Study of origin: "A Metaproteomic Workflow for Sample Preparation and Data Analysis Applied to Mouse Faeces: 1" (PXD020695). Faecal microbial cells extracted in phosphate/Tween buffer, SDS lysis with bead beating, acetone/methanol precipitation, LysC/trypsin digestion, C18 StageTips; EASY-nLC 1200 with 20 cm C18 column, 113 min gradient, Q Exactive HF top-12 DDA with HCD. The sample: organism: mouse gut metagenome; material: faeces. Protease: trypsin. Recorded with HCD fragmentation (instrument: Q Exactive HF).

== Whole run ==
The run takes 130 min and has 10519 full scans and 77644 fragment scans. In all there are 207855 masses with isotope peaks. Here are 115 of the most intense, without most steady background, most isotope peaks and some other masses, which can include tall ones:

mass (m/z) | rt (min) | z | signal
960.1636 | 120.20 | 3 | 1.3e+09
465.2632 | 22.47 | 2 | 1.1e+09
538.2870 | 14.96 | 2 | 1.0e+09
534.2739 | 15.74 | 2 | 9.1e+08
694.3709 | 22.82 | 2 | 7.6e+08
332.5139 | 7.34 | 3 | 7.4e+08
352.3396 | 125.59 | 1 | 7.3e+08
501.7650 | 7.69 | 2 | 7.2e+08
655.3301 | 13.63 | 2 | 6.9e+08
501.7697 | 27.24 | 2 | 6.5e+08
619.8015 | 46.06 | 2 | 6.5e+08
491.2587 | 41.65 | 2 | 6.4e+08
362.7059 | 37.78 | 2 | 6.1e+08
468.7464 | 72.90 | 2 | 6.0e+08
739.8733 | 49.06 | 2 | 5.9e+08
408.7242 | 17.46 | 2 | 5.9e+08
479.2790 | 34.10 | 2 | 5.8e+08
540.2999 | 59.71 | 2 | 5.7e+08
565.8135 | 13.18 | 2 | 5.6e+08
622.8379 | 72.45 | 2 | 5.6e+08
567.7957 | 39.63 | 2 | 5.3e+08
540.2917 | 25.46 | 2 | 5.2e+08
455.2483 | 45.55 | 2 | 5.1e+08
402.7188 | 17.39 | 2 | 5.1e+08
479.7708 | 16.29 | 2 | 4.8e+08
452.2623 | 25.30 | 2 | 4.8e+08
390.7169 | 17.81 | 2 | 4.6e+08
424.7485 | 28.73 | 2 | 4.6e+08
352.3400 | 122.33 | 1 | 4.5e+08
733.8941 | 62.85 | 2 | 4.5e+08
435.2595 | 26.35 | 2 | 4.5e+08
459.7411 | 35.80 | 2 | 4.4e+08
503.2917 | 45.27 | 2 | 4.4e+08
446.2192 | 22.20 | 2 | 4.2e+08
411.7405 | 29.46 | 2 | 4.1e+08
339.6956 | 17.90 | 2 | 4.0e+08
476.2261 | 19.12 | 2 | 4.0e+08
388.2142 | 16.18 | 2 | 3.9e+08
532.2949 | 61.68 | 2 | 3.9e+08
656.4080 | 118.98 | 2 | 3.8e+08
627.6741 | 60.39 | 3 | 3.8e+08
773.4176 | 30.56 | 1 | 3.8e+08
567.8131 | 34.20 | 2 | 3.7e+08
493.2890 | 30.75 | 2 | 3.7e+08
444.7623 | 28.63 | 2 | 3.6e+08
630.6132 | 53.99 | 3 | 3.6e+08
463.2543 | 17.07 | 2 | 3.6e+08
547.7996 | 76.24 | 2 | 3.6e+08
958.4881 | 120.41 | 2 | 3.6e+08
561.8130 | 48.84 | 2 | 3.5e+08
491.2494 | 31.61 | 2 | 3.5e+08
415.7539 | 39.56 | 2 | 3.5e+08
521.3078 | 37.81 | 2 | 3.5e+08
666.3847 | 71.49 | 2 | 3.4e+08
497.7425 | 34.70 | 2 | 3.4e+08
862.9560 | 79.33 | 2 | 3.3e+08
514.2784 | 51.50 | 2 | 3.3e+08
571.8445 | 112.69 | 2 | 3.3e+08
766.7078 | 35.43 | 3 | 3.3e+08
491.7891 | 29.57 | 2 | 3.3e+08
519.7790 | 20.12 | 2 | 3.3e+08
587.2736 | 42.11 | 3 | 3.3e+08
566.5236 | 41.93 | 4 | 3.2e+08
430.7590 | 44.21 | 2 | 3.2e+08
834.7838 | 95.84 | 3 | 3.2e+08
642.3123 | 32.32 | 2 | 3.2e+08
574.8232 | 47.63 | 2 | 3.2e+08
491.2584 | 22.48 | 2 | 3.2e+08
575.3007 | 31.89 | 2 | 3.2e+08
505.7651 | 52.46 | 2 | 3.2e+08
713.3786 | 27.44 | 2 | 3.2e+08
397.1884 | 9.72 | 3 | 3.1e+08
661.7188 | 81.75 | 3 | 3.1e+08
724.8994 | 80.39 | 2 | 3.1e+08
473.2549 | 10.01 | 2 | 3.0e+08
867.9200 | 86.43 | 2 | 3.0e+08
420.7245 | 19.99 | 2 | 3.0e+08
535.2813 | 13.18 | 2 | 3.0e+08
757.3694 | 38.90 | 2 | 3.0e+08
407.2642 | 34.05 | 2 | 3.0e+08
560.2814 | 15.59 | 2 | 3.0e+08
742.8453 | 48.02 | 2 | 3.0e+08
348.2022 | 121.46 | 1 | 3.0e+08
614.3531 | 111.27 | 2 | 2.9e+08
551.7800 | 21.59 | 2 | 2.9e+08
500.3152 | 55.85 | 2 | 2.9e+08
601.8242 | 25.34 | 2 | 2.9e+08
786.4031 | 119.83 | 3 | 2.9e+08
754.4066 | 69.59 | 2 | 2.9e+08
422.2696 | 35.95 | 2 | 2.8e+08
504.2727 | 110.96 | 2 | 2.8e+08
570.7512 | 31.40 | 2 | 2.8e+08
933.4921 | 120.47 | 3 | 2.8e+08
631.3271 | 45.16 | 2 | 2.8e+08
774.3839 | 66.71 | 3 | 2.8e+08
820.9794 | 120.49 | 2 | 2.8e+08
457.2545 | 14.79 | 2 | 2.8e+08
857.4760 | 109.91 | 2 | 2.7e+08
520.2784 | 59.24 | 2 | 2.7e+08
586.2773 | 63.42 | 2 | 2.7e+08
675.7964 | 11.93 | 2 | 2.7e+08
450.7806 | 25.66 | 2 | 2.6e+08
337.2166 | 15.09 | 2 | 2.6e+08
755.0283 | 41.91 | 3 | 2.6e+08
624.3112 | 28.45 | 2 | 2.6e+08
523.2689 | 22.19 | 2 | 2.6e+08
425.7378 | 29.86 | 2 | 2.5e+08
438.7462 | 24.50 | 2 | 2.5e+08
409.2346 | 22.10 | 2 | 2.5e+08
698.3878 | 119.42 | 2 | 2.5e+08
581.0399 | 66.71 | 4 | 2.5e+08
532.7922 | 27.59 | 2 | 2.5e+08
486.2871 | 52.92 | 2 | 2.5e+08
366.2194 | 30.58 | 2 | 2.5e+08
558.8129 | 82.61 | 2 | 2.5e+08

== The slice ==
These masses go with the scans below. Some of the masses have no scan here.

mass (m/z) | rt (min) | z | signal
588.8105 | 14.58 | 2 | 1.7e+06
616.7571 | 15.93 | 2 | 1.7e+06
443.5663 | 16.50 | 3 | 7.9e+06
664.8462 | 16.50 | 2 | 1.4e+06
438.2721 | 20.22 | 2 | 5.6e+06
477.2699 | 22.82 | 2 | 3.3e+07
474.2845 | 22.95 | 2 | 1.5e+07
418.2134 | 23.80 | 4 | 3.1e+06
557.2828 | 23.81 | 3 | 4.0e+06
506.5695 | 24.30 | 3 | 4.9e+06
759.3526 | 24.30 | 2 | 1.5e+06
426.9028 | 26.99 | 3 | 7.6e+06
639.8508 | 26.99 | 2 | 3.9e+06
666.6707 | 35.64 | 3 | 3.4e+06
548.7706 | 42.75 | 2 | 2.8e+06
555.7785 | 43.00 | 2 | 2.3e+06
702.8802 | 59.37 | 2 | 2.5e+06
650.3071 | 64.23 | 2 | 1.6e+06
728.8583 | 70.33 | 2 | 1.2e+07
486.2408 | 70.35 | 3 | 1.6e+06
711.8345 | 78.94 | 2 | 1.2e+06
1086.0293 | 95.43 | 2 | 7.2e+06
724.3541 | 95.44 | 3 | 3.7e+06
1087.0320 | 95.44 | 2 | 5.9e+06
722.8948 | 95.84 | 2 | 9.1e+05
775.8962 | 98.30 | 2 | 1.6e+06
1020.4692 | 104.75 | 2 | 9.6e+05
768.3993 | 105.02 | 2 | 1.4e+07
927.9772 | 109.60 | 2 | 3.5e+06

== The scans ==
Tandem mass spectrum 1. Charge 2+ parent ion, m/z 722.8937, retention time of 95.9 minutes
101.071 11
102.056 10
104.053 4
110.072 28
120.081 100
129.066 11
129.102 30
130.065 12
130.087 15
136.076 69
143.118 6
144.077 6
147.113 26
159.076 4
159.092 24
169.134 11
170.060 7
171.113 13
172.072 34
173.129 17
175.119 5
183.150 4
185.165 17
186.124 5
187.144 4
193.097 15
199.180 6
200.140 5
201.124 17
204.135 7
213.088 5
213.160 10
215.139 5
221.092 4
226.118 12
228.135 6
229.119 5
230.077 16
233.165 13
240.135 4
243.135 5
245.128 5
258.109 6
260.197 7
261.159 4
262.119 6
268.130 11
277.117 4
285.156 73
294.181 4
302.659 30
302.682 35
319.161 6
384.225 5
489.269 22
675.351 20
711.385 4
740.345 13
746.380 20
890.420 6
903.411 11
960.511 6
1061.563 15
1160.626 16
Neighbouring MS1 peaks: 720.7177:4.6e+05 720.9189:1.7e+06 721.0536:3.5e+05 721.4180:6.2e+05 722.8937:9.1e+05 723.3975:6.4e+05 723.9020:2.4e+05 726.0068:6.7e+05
Ions assigned:
mz,ion
285.156,b3+
172.072,b2+
129.102,y1-H2O+
147.113,y1+
159.092,imm. W
489.269,y5+
675.351,y6+
746.380,y7+
1160.626,y11+
1061.563,y10+
130.087,y1-NH3+
268.130,b3-NH3+
204.135,y2+
144.077,a2+
960.511,y9+
319.161,y3+
384.225,b4+
186.124,y2-H2O+
Possible peptides:
* NGLVTTIAWGIDGK - high

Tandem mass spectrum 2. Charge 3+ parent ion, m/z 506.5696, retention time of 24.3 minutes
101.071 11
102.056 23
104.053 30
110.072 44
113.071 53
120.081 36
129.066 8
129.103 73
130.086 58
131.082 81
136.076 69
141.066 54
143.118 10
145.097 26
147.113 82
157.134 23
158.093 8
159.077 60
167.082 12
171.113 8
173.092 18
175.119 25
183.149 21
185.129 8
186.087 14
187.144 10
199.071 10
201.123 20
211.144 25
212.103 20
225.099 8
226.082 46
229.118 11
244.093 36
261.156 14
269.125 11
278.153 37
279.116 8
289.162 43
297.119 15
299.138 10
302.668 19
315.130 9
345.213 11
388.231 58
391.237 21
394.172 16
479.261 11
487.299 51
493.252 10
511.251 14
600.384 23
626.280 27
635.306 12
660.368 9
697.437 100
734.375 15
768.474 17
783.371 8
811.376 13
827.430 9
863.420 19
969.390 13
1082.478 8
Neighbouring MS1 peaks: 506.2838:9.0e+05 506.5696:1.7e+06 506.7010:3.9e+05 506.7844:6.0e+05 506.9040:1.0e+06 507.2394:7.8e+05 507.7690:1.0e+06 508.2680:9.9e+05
Ions assigned:
mz,ion
147.113,y1+
131.082,a2+
129.103,y1-H2O+
159.077,b2+
130.086,y1-NH3+
141.066,b2-H2O+
110.072,imm. H
278.153,y2+
104.053,imm. M
102.056,imm. E
391.237,y3+
212.103,b3-H2O+
863.420,y7+
734.375,y6+
635.306,y5+
Possible peptides:
* GTANSSHEVEDIMK - high

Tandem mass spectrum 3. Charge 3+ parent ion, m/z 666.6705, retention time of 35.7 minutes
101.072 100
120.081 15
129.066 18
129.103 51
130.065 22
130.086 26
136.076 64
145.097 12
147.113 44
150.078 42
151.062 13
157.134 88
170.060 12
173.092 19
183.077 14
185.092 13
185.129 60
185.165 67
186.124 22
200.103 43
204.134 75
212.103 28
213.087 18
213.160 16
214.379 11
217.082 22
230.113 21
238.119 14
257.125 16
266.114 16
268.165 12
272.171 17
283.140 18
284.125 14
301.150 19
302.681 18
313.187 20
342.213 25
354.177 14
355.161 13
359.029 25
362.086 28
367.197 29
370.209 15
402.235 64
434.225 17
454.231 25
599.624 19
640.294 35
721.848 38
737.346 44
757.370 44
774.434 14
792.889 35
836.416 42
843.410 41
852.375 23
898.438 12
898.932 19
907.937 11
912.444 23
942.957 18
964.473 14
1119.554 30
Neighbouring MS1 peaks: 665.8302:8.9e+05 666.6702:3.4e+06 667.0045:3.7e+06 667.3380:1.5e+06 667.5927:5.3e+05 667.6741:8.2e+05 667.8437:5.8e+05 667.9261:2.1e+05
Ions assigned:
mz,ion
101.072,imm. Q
157.134,a2+
204.134,y2+
136.076,imm. Y
185.129,b2+
129.103,y1-H2O+
147.113,y1+
757.370,y14++
200.103,int AAG
843.410,y16++
721.848,y13++
792.889,y15++
640.294,y6+
367.197,y3+
130.086,y1-NH3+
454.231,y4+
852.375,y8+
186.124,y2-H2O+
313.187,b3+
301.150,int AQT
898.932,y17-NH3++
283.140,int AQT-H2O
942.957,y18++
898.438,y17-H2O++
Possible peptides:
* IAQTAAGYTLRPDGESYGK - high

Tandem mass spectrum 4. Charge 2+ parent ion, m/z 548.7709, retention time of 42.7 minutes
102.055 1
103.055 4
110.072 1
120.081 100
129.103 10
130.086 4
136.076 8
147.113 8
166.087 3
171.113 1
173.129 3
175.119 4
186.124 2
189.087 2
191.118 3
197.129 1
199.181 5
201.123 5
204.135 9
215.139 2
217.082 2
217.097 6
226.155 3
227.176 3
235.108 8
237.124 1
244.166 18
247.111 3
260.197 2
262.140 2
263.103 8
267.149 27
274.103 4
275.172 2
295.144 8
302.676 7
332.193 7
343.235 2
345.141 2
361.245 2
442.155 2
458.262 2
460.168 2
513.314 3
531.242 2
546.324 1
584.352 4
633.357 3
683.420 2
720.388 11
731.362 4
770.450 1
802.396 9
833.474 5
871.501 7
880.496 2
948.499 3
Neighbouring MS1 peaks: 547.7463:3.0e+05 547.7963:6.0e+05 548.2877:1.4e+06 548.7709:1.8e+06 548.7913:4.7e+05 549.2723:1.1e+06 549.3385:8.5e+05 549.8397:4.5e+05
Ions assigned:
mz,ion
120.081,imm. F
267.149,a2+
244.166,y2+
129.103,y1-H2O+
802.396,y8+
147.113,y1+
295.144,b2+
274.103,int SAD
130.086,y1-NH3+
731.362,y7+
226.155,y2-H2O+
343.235,y3+
458.262,y4+
345.141,int ASAD
197.129,int VP
Possible peptides:
* FFASADDVPK - high

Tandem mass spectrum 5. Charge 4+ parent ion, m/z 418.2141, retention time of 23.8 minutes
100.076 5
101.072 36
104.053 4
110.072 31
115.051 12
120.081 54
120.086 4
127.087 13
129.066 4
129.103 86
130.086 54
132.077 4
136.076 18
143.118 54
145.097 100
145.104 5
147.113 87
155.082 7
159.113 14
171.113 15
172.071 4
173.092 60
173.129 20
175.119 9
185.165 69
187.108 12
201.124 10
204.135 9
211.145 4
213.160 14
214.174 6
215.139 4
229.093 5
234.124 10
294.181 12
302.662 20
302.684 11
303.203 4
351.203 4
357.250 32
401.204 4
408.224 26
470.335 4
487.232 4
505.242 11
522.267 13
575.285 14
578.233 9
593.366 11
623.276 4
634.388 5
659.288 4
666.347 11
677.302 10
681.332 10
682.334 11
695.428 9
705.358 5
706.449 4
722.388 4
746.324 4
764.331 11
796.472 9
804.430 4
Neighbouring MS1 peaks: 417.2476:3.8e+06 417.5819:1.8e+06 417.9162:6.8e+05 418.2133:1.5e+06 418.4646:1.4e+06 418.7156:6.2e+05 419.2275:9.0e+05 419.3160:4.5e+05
Ions assigned:
mz,ion
145.097,a2+
147.113,y1+
129.103,y1-H2O+
173.092,b2+
120.081,imm. F
143.118,int AV-CO
130.086,y1-NH3+
110.072,imm. H
408.224,y4+
173.129,int SI-CO
171.113,int AV
159.113,int VS-CO
522.267,y5+
115.051,int GG
187.108,int VS
294.181,y2+
505.242,y5-NH3+
201.124,int SI
155.082,b2-H2O+
229.093,int NGG
705.358,y7-NH3+
351.203,y3+
722.388,y7+
172.071,int NG
804.430,y8-NH3+
Possible peptides:
* TAVSTDHHVSINGGFK - fairly high

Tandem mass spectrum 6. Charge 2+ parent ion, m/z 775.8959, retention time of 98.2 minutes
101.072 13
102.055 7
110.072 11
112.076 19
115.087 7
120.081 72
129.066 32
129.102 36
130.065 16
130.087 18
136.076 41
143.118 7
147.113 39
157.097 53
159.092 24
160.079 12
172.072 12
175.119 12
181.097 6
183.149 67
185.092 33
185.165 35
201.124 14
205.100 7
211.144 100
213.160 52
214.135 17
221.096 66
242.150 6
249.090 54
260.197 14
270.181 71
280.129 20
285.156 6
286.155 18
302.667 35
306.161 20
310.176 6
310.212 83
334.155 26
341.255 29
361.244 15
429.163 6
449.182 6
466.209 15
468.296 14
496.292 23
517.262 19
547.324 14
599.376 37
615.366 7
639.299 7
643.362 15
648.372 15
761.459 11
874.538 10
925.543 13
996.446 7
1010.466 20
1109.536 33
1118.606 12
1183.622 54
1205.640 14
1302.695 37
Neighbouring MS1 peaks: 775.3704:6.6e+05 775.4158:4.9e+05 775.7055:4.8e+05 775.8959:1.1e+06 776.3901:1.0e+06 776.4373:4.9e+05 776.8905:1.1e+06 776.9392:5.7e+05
Ions assigned:
mz,ion
221.096,a2+
249.090,b2+
147.113,y1+
1302.695,y11+
129.102,y1-H2O+
185.092,b2-CH4SO+
159.092,imm. W
130.087,y1-NH3+
648.372,y5+
361.244,y3+
260.197,y2+
547.324,y4+
1205.640,y10+
1118.606,y9+
761.459,y6+
874.538,y7+
102.055,imm. E
429.163,int PSED
Possible peptides:
* M(ox)TPSEDLLTWTLK - high

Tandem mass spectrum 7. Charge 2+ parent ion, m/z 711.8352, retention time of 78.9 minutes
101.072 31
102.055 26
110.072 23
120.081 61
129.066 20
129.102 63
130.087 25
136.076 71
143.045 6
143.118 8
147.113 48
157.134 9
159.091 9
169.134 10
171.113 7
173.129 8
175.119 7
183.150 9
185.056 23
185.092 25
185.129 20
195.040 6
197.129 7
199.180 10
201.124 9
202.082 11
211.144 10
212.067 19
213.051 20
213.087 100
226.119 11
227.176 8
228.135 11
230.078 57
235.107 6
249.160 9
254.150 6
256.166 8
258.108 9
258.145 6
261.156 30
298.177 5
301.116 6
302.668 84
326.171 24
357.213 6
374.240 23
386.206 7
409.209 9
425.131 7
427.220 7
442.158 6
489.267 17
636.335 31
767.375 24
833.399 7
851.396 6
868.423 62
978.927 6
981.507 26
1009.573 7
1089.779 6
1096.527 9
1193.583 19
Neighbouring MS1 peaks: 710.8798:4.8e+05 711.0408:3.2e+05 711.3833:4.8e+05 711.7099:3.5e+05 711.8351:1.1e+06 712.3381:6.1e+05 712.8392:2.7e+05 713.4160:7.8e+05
Ions assigned:
mz,ion
129.102,y1-H2O+
868.423,y7+
120.081,imm. F
230.078,b2+
147.113,y1+
636.335,y5+
261.156,y2+
981.507,y8+
130.087,y1-NH3+
326.171,int PDI
767.375,y6+
374.240,y3+
213.051,b2-NH3+
212.067,b2-H2O+
1193.583,y10+
489.267,y4+
202.082,a2+
1096.527,y9+
425.131,b4-NH3+
427.220,int PDIT
442.158,b4+
851.396,y7-NH3+
357.213,y3-NH3+
Possible peptides:
* DNPDITMFDLNK - high

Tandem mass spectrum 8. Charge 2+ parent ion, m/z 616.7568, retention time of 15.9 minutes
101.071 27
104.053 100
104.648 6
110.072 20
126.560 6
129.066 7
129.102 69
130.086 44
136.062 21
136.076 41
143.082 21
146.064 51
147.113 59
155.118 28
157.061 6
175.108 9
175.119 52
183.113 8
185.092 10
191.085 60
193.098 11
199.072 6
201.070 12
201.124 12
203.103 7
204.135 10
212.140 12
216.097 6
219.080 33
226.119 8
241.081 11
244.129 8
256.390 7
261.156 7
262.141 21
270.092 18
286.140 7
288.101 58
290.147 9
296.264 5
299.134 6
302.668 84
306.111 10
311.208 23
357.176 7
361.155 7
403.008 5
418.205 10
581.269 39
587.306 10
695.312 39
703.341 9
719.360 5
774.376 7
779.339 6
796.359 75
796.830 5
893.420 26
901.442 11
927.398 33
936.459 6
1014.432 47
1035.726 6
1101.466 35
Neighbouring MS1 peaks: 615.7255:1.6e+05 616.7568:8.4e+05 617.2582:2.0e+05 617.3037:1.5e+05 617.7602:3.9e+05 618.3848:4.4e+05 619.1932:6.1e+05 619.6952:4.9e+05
Ions assigned:
mz,ion
104.053,imm. M
796.359,y6+
191.085,a2+
288.101,b3-H2O+
175.119,y1+
1014.432,y8+
136.076,imm. Y
695.312,y5+
581.269,y4+
1101.466,y9+
927.398,y7+
219.080,b2+
101.071,imm. Q
201.070,b2-H2O+
306.111,b3+
418.205,y3+
290.147,y2+
216.097,int TN
779.339,y6-NH3+
Possible peptides:
* MSSMTNYQDR - high

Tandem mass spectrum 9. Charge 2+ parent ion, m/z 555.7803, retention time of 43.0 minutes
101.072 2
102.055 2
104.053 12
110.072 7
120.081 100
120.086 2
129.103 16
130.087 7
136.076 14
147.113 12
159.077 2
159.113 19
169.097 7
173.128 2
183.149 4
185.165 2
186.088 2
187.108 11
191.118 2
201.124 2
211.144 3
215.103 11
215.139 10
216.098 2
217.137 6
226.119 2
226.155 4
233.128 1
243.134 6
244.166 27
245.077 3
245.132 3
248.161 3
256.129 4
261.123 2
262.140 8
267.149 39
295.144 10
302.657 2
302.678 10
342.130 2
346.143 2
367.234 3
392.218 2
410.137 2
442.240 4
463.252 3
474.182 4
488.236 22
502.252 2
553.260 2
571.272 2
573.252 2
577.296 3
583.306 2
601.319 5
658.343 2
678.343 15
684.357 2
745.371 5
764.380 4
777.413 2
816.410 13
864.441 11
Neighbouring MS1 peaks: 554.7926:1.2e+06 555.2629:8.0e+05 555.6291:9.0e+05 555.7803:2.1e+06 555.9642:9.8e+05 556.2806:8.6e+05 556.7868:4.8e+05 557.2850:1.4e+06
Ions assigned: -
Possible peptides: no peptide assigned

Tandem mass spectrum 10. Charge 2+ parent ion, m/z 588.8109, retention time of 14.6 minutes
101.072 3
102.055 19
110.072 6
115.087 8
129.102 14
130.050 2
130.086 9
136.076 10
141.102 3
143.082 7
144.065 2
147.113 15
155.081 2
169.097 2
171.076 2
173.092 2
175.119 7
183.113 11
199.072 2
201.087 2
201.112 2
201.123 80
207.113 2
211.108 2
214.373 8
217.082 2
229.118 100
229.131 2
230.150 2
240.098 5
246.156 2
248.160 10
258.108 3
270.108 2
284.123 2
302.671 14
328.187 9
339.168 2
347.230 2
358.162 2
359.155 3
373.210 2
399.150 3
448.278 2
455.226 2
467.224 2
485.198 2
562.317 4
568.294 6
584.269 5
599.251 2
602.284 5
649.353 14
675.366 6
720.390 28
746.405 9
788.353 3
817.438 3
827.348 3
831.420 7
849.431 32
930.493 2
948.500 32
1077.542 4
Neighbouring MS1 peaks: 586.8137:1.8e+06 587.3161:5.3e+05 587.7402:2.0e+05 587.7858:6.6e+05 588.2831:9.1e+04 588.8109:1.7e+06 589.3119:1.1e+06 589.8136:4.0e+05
Ions assigned:
mz,ion
229.118,b2+
201.123,a2+
849.431,y8+
948.500,y9+
720.390,y7+
102.055,imm. E
147.113,y1+
129.102,y1-H2O+
649.353,y6+
248.160,y2+
130.086,y1-NH3+
328.187,b3+
831.420,y8-H2O+
562.317,y5+
1077.542,y10+
448.278,y4+
211.108,b2-H2O+
173.092,int EA-CO
930.493,y9-H2O+
201.087,int EA
358.162,int EVE
230.150,y2-H2O+
347.230,y3+
Possible peptides:
* VEVEASNTVTK - high

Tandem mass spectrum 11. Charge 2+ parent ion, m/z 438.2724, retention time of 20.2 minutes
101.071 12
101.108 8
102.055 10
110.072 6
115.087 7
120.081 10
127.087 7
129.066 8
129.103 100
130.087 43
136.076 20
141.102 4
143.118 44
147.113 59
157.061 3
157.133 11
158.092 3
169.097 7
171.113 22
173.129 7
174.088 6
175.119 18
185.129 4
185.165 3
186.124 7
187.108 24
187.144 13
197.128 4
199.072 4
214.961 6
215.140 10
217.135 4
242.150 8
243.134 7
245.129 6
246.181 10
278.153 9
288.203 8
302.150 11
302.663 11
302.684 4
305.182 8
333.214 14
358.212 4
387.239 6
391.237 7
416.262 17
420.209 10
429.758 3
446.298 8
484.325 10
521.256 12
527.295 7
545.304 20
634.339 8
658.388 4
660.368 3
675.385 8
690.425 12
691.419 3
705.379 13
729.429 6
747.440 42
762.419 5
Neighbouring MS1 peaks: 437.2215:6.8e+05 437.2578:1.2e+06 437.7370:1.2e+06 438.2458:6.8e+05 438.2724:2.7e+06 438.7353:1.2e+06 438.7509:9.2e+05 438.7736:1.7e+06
Ions assigned:
mz,ion
129.103,y1-H2O+
147.113,y1+
130.087,y1-NH3+
747.440,y7+
333.214,y3+
690.425,y6+
302.150,int GPF
215.140,y4-NH3++
246.181,y2+
120.081,imm. F
446.298,y4+
101.108,a1+
186.124,b2+
169.097,b2-NH3+
729.429,b7+
358.212,int PFI
429.758,precursor-NH3++
Possible peptides:
* KGPFISVK - high

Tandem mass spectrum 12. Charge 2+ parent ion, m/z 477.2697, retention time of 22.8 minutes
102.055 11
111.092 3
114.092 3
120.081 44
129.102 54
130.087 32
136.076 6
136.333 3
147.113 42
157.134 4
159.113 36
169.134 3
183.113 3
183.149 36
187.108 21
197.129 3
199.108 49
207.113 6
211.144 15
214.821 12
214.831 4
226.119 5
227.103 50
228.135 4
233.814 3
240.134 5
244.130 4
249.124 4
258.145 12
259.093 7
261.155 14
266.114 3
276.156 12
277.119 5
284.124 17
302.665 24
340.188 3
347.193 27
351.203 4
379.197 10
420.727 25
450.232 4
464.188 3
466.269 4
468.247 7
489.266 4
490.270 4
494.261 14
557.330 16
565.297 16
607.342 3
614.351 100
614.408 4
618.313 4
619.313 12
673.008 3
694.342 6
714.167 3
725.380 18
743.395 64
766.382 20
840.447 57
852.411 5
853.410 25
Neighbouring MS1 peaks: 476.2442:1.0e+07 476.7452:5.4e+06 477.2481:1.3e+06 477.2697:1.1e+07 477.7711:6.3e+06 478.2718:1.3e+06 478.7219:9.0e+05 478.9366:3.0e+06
Ions assigned:
mz,ion
614.351,y6+
743.395,y7+
840.447,y8+
129.102,y1-H2O+
227.103,int PE
199.108,int PE-CO
147.113,y1+
183.149,a2+
130.087,y1-NH3+
347.193,y3+
420.727,y8++
725.380,y7-H2O+
284.124,int PEG
557.330,y5+
565.297,int PEGPLA
211.144,b2+
494.261,b5+
258.145,y2-H2O+
276.156,y2+
102.055,imm. E
379.197,b4-H2O+
466.269,a5+
266.114,int PEG-H2O
340.188,b3+
607.342,b6+
Possible peptides:
* IPEGPLAQ(deam)K - high

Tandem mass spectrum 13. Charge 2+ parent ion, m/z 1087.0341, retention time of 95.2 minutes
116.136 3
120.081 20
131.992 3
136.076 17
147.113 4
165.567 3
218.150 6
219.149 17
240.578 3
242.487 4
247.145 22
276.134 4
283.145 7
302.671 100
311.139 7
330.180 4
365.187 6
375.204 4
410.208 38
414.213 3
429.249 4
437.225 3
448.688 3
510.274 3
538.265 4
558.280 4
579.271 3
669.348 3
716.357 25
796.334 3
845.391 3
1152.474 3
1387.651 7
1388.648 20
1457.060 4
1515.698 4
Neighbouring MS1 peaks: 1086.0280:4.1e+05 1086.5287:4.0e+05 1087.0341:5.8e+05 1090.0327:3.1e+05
Ions assigned:
mz,ion
410.208,b3+
716.357,y7+
247.145,b2+
120.081,imm. F
1388.648,y13+ isotope
219.149,a2+
136.076,imm. Y
283.145,int YF-CO
1387.651,y13+
311.139,int YF
218.150,y2+
375.204,int FVGA
1515.698,y15+
147.113,y1+
Possible peptides:
* FVYFVGAPTGWTEPSEANAK selected as M+2 - fairly high

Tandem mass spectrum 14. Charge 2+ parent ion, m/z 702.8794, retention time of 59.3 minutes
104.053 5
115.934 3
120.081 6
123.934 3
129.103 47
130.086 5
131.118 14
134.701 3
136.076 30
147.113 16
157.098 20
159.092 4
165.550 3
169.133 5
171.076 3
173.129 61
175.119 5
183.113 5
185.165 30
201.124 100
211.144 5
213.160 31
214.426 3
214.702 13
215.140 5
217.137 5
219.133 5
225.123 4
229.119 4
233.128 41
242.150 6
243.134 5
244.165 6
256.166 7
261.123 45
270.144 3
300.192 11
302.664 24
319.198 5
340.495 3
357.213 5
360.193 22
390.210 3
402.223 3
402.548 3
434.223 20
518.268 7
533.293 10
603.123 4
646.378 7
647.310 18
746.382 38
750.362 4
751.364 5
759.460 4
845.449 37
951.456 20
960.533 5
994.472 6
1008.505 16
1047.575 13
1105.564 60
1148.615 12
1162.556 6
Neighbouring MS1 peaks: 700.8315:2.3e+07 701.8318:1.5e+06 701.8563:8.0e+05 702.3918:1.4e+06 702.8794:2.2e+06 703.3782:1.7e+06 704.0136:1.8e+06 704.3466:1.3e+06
Ions assigned:
mz,ion
201.124,b2+
173.129,a2+
1105.564,y9+
261.123,int PY
233.128,int PY-CO
746.382,y6+
845.449,y7+
213.160,int LV
185.165,int LV-CO
136.076,imm. Y
360.193,int VPY
647.310,y5+
1008.505,y8+
300.192,b3+
518.268,y4+
175.119,y1+
183.113,b2-H2O+
229.119,int VE
390.210,y3+
Possible peptides:
* SLVPYVVEQTNR - high

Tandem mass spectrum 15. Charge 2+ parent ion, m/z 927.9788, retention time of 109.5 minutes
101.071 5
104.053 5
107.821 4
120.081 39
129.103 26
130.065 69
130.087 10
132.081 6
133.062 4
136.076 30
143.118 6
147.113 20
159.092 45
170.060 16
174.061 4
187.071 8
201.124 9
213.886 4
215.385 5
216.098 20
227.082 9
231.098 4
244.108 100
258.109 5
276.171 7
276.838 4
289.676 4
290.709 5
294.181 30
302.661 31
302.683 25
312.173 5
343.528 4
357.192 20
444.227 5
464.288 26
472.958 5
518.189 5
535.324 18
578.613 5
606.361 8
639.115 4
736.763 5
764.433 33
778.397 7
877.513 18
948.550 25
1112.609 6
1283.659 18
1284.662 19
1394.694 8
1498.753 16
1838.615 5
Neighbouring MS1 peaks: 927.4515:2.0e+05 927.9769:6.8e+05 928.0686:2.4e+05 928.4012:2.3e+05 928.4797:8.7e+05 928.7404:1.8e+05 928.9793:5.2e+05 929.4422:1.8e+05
Ions assigned:
mz,ion
244.108,b2+
159.092,imm. W
120.081,imm. F
764.433,y8+
136.076,imm. Y
294.181,y2+
464.288,y4+
129.103,y1-H2O+
948.550,y10+
216.098,int SQ
357.192,b3+
147.113,y1+
1284.662,y13+ isotope
877.513,y9+
535.324,y5+
1283.659,y13+
1498.753,y15+
130.087,y1-NH3+
201.124,int IS
606.361,y6+
1394.694,y14-NH3+
276.171,y2-H2O+
101.071,imm. Q
444.227,b4+
Possible peptides:
* WGISQGDYAIGTAAGIFK - high

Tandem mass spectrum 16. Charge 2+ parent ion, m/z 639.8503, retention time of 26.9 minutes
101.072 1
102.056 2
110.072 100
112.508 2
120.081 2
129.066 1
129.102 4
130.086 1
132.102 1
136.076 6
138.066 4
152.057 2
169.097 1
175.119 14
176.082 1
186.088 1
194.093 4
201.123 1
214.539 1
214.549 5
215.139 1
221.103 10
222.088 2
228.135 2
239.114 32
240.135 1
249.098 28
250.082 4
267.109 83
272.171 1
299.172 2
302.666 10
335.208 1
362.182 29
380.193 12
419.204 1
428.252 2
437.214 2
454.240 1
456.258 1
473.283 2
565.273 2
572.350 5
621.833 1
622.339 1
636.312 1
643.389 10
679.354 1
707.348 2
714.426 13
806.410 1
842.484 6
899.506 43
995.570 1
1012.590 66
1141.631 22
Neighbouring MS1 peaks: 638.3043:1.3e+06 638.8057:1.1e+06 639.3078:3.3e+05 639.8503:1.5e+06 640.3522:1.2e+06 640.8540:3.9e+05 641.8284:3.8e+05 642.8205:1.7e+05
Ions assigned:
mz,ion
110.072,imm. H
267.109,b2+
1012.590,y10+
899.506,y9+
239.114,a2+
362.182,b3-H2O+
249.098,b2-H2O+
1141.631,y11+
175.119,y1+
714.426,y7+
380.193,b3+
643.389,y6+
842.484,y8+
572.350,y5+
473.283,y4+
565.273,b5+
707.348,b7+
299.172,int IGQ
437.214,b4+
102.056,imm. E
995.570,y10-NH3+
101.072,imm. Q
186.088,int GQ
456.258,y4-NH3+
636.312,b6+
419.204,b4-H2O+
806.410,b8+
679.354,a7+
Possible peptides:
* HEIGQAAVNALR - high

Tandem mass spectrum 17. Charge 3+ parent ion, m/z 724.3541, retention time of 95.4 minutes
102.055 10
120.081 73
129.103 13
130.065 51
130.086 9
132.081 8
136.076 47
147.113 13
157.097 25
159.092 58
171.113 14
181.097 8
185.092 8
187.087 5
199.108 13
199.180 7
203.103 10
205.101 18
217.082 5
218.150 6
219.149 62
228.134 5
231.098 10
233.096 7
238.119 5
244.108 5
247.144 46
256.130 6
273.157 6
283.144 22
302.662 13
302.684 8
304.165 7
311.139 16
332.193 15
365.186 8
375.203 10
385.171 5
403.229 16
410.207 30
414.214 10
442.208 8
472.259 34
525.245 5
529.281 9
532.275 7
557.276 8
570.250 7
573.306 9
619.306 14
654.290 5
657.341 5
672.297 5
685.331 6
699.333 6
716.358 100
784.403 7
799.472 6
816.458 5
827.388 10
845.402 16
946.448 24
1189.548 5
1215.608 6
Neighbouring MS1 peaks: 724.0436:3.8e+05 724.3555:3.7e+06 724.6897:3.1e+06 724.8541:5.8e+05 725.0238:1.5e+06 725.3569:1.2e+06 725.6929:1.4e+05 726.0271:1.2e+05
Ions assigned:
mz,ion
716.358,y7+
120.081,imm. F
219.149,a2+
159.092,imm. W
136.076,imm. Y
247.144,b2+
410.207,b3+
157.097,int VG
946.448,y9+
283.144,int YF-CO
845.402,y8+
403.229,y4+
311.139,int YF
332.193,y3+
171.113,int PT-CO
619.306,y6+
199.108,int PT
129.103,y1-H2O+
147.113,y1+
231.098,int TE
375.203,int FVGA
102.055,imm. E
203.103,int TE-CO
827.388,y8-H2O+
130.086,y1-NH3+
529.281,a4+
442.208,int PTGW
557.276,b4+
181.097,int PT-H2O
185.092,int PS
784.403,b7+
304.165,int FVG
570.250,int PSEANA
532.275,y5+
218.150,y2+
699.333,y7-NH3+
256.130,int PTG
385.171,int PSEA
228.134,int VGA
244.108,int GW
217.082,int SE
238.119,int PTG-H2O
1189.548,y11+
672.297,int PTGWTE
Possible peptides:
* FVYFVGAPTGWTEPSEANAK - high

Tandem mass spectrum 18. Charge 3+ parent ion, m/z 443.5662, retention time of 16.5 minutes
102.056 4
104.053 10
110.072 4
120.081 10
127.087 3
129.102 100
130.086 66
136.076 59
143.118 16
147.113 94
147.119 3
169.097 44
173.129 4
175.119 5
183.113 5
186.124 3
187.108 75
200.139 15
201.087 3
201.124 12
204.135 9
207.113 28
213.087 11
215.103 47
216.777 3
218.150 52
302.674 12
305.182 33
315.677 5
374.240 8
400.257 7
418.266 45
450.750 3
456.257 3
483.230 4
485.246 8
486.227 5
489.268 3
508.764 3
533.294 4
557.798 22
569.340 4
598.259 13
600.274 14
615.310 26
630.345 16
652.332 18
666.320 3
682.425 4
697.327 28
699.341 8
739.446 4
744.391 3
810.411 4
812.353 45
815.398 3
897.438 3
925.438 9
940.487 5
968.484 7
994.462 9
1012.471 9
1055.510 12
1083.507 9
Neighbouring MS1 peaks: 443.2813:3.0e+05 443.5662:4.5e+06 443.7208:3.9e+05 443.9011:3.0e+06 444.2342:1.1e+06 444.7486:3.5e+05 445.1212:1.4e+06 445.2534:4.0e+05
Ions assigned:
mz,ion
129.102,y1-H2O+
147.113,y1+
187.108,a2+
130.086,y1-NH3+
218.150,y2+
215.103,b2+
418.266,y4+
305.182,y3+
615.310,y11++
557.798,y10++
630.345,y6+
200.139,y2-H2O+
201.124,y2-NH3+
213.087,int PD
699.341,b6+
485.246,int VDRN
400.257,y4-H2O+
315.677,y6++
533.294,y5+
483.230,int DRNP
450.750,y8++
744.391,y7+
Possible peptides:
* VDVDRNPDLSAK - high

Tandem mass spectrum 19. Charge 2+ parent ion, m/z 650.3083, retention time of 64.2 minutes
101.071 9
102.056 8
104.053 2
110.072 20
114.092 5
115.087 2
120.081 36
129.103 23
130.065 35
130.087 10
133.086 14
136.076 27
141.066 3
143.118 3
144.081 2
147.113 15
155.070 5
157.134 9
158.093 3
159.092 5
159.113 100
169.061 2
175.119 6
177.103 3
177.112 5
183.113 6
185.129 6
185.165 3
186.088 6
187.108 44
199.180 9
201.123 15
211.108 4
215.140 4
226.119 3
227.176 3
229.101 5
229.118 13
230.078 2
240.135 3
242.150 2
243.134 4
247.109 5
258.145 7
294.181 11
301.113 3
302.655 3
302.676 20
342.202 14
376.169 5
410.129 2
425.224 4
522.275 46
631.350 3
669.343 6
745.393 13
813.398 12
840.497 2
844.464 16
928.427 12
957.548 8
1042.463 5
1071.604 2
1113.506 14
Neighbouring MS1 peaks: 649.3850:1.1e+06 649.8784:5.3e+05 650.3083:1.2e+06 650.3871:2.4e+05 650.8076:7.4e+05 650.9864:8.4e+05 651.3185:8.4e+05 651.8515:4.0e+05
Ions assigned:
mz,ion
159.113,a2+
522.275,y4+
187.108,b2+
120.081,imm. F
129.103,y1-H2O+
147.113,y1+
1113.506,y10+
813.398,y7+
928.427,y8+
294.181,y2+
130.087,y1-NH3+
258.145,b3+
669.343,y5+
186.088,int AN
1042.463,y9+
229.101,int PM
376.169,int FPM
425.224,y3+
240.135,b3-H2O+
301.113,int AND
158.093,int AN-CO
104.053,imm. M
230.078,int ND
Possible peptides:
* SVANDGSFPMFK - medium

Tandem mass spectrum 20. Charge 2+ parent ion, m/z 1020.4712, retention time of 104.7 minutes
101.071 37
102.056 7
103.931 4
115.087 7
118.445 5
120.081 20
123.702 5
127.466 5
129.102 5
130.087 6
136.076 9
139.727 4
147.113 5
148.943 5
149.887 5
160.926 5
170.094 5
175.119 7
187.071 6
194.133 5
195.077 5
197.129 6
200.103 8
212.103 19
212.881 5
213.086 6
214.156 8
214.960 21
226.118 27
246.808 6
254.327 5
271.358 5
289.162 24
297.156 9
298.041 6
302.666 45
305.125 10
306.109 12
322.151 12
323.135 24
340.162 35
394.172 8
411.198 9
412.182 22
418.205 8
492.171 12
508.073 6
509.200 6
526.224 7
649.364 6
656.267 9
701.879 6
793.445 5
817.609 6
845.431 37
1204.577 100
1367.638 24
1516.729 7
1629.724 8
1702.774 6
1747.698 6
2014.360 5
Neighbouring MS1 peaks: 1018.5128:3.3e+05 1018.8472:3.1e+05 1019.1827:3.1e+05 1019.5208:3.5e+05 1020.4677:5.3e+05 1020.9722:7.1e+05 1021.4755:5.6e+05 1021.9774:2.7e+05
Ions assigned:
mz,ion
1204.577,y9+
101.071,imm. Q
845.431,y6+
340.162,b3+
226.118,int PQ
323.135,b3-NH3+
289.162,y2+
1367.638,y10+
412.182,int PQAD
120.081,imm. F
212.103,b2+
322.151,b3-H2O+
136.076,imm. Y
297.156,int PQA
656.267,b6-NH3+
411.198,b4+
1629.724,y12+
418.205,y3+
394.172,b4-NH3+
200.103,int QA
526.224,b5+
175.119,y1+
102.056,imm. E
509.200,b5-NH3+
187.071,int AD
195.077,b2-NH3+
Possible peptides:
* NPQADFYPFDWQIENR - high

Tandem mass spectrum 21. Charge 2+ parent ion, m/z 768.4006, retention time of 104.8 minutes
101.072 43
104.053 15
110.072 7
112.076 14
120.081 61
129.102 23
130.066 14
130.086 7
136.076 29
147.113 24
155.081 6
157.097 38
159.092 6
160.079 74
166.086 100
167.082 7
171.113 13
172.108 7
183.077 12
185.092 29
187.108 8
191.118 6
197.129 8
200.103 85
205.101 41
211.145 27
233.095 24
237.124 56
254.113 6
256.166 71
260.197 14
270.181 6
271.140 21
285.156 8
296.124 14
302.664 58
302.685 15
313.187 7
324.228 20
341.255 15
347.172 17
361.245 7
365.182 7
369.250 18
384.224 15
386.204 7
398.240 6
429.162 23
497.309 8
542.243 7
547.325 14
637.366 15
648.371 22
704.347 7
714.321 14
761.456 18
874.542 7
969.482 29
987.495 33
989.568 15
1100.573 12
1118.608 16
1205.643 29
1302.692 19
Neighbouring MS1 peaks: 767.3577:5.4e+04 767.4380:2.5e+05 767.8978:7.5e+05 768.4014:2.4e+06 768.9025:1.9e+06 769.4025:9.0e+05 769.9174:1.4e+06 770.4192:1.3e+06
Ions assigned:
mz,ion
205.101,a2+
1205.643,y10+
233.095,b2+
147.113,y1+
129.102,y1-H2O+
648.371,y5+
1302.692,y11+
761.456,y6+
1118.608,y9+
104.053,imm. M
989.568,y8+
547.325,y4+
260.197,y2+
130.086,y1-NH3+
874.542,y7+
361.245,y3+
159.092,imm. W
Possible peptides:
* MTPSEDLLTWTLK selected as M+1 - high

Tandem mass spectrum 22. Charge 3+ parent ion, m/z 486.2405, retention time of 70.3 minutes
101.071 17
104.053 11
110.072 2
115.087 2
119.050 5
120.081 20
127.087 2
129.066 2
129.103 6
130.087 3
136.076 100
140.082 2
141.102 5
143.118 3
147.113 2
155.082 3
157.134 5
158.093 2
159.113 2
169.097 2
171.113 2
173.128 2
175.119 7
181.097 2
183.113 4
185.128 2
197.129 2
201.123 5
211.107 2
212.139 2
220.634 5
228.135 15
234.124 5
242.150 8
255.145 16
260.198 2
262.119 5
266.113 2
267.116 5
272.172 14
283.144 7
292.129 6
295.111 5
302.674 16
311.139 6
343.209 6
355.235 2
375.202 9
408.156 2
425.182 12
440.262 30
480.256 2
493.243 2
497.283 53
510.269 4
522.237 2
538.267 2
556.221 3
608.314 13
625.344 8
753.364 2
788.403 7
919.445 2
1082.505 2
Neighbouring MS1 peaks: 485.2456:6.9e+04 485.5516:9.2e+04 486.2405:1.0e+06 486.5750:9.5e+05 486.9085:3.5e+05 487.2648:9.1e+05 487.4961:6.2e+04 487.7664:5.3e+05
Ions assigned:
mz,ion
136.076,imm. Y
497.283,y5+
440.262,y4+
120.081,imm. F
101.071,imm. Q
255.145,y2-NH3+
228.135,b2+
272.172,y2+
608.314,y6-NH3+
425.182,int NFY
104.053,imm. M
375.202,b3+
625.344,y6+
175.119,y1+
283.144,int FY-CO
788.403,y7+
343.209,y3+
311.139,int FY
292.129,int YQ
234.124,int NF-CO
141.102,int PA-CO
267.116,int YM-CO
262.119,int NF
220.634,y4++
295.111,int YM
510.269,a4+
155.082,int GP
556.221,int NFYM
211.107,b2-NH3+
169.097,int PA
127.087,int GP-CO
919.445,y8+
158.093,y1-NH3+
538.267,b4+
480.256,y5-NH3+
1082.505,y9+
Possible peptides:
* INFYMYQGPAPR - high

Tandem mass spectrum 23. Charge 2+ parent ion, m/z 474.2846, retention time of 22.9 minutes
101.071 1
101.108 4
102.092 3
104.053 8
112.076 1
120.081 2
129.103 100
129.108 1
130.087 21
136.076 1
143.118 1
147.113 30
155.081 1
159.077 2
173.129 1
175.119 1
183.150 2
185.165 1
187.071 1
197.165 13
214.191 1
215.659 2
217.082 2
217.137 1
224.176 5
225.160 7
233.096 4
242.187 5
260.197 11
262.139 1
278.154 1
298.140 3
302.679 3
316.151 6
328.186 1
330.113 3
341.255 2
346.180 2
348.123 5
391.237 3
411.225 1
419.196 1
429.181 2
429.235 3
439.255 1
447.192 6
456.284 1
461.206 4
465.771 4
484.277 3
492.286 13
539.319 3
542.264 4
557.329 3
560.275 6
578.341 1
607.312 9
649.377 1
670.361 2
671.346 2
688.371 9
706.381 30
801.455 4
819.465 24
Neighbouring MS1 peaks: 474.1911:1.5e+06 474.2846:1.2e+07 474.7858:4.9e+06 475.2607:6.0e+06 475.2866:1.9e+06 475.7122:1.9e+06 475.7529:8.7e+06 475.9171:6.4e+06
Ions assigned:
mz,ion
129.103,y1-H2O+
147.113,y1+
706.381,y6+
130.087,y1-NH3+
492.286,y4+
260.197,y2+
607.312,y5+
688.371,b6+
104.053,imm. M
225.160,b2-NH3+
316.151,int VDT
447.192,int VDTM
348.123,int DTM
242.187,b2+
224.176,b2-H2O+
465.771,precursor-NH3++
101.108,imm. K
233.096,int TM
461.206,int DTMI
801.455,b7+
557.329,b5+
298.140,int VDT-H2O
391.237,y3+
539.319,b5-H2O+
330.113,int DTM-H2O
671.346,b6-NH3+
346.180,int TMI
670.361,b6-H2O+
217.082,int DT
341.255,b3+
456.284,b4+
439.255,b4-NH3+
214.191,a2+
Possible peptides:
* K(me)VVDTMIK - low

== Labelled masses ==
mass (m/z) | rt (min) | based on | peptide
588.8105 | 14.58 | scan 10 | VEVEASNTVTK
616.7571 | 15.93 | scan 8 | MSSMTNYQDR
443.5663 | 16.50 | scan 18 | VDVDRNPDLSAK
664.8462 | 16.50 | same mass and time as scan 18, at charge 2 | VDVDRNPDLSAK
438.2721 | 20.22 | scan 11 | KGPFISVK
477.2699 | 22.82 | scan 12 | IPEGPLAQ(deam)K
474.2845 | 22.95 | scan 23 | K(me)VVDTMIK (only a guess)
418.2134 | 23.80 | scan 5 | TAVSTDHHVSINGGFK
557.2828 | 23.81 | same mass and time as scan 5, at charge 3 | TAVSTDHHVSINGGFK
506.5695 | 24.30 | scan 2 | GTANSSHEVEDIMK
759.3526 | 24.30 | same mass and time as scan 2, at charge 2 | GTANSSHEVEDIMK
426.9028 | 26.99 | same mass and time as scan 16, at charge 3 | HEIGQAAVNALR
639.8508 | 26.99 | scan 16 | HEIGQAAVNALR
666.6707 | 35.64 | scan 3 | IAQTAAGYTLRPDGESYGK
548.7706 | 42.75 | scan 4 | FFASADDVPK
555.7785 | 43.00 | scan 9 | unknown
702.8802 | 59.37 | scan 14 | SLVPYVVEQTNR
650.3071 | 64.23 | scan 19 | SVANDGSFPMFK (uncertain)
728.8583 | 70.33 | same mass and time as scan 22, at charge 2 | INFYMYQGPAPR
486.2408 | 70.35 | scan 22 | INFYMYQGPAPR
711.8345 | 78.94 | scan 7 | DNPDITMFDLNK
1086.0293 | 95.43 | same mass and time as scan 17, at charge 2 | FVYFVGAPTGWTEPSEANAK
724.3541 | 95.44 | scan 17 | FVYFVGAPTGWTEPSEANAK
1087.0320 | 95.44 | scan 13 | FVYFVGAPTGWTEPSEANAK selected as M+2
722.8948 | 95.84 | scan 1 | NGLVTTIAWGIDGK
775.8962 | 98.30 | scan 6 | M(ox)TPSEDLLTWTLK
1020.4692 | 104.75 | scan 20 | NPQADFYPFDWQIENR
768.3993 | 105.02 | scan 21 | MTPSEDLLTWTLK selected as M+1
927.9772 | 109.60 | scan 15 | WGISQGDYAIGTAAGIFK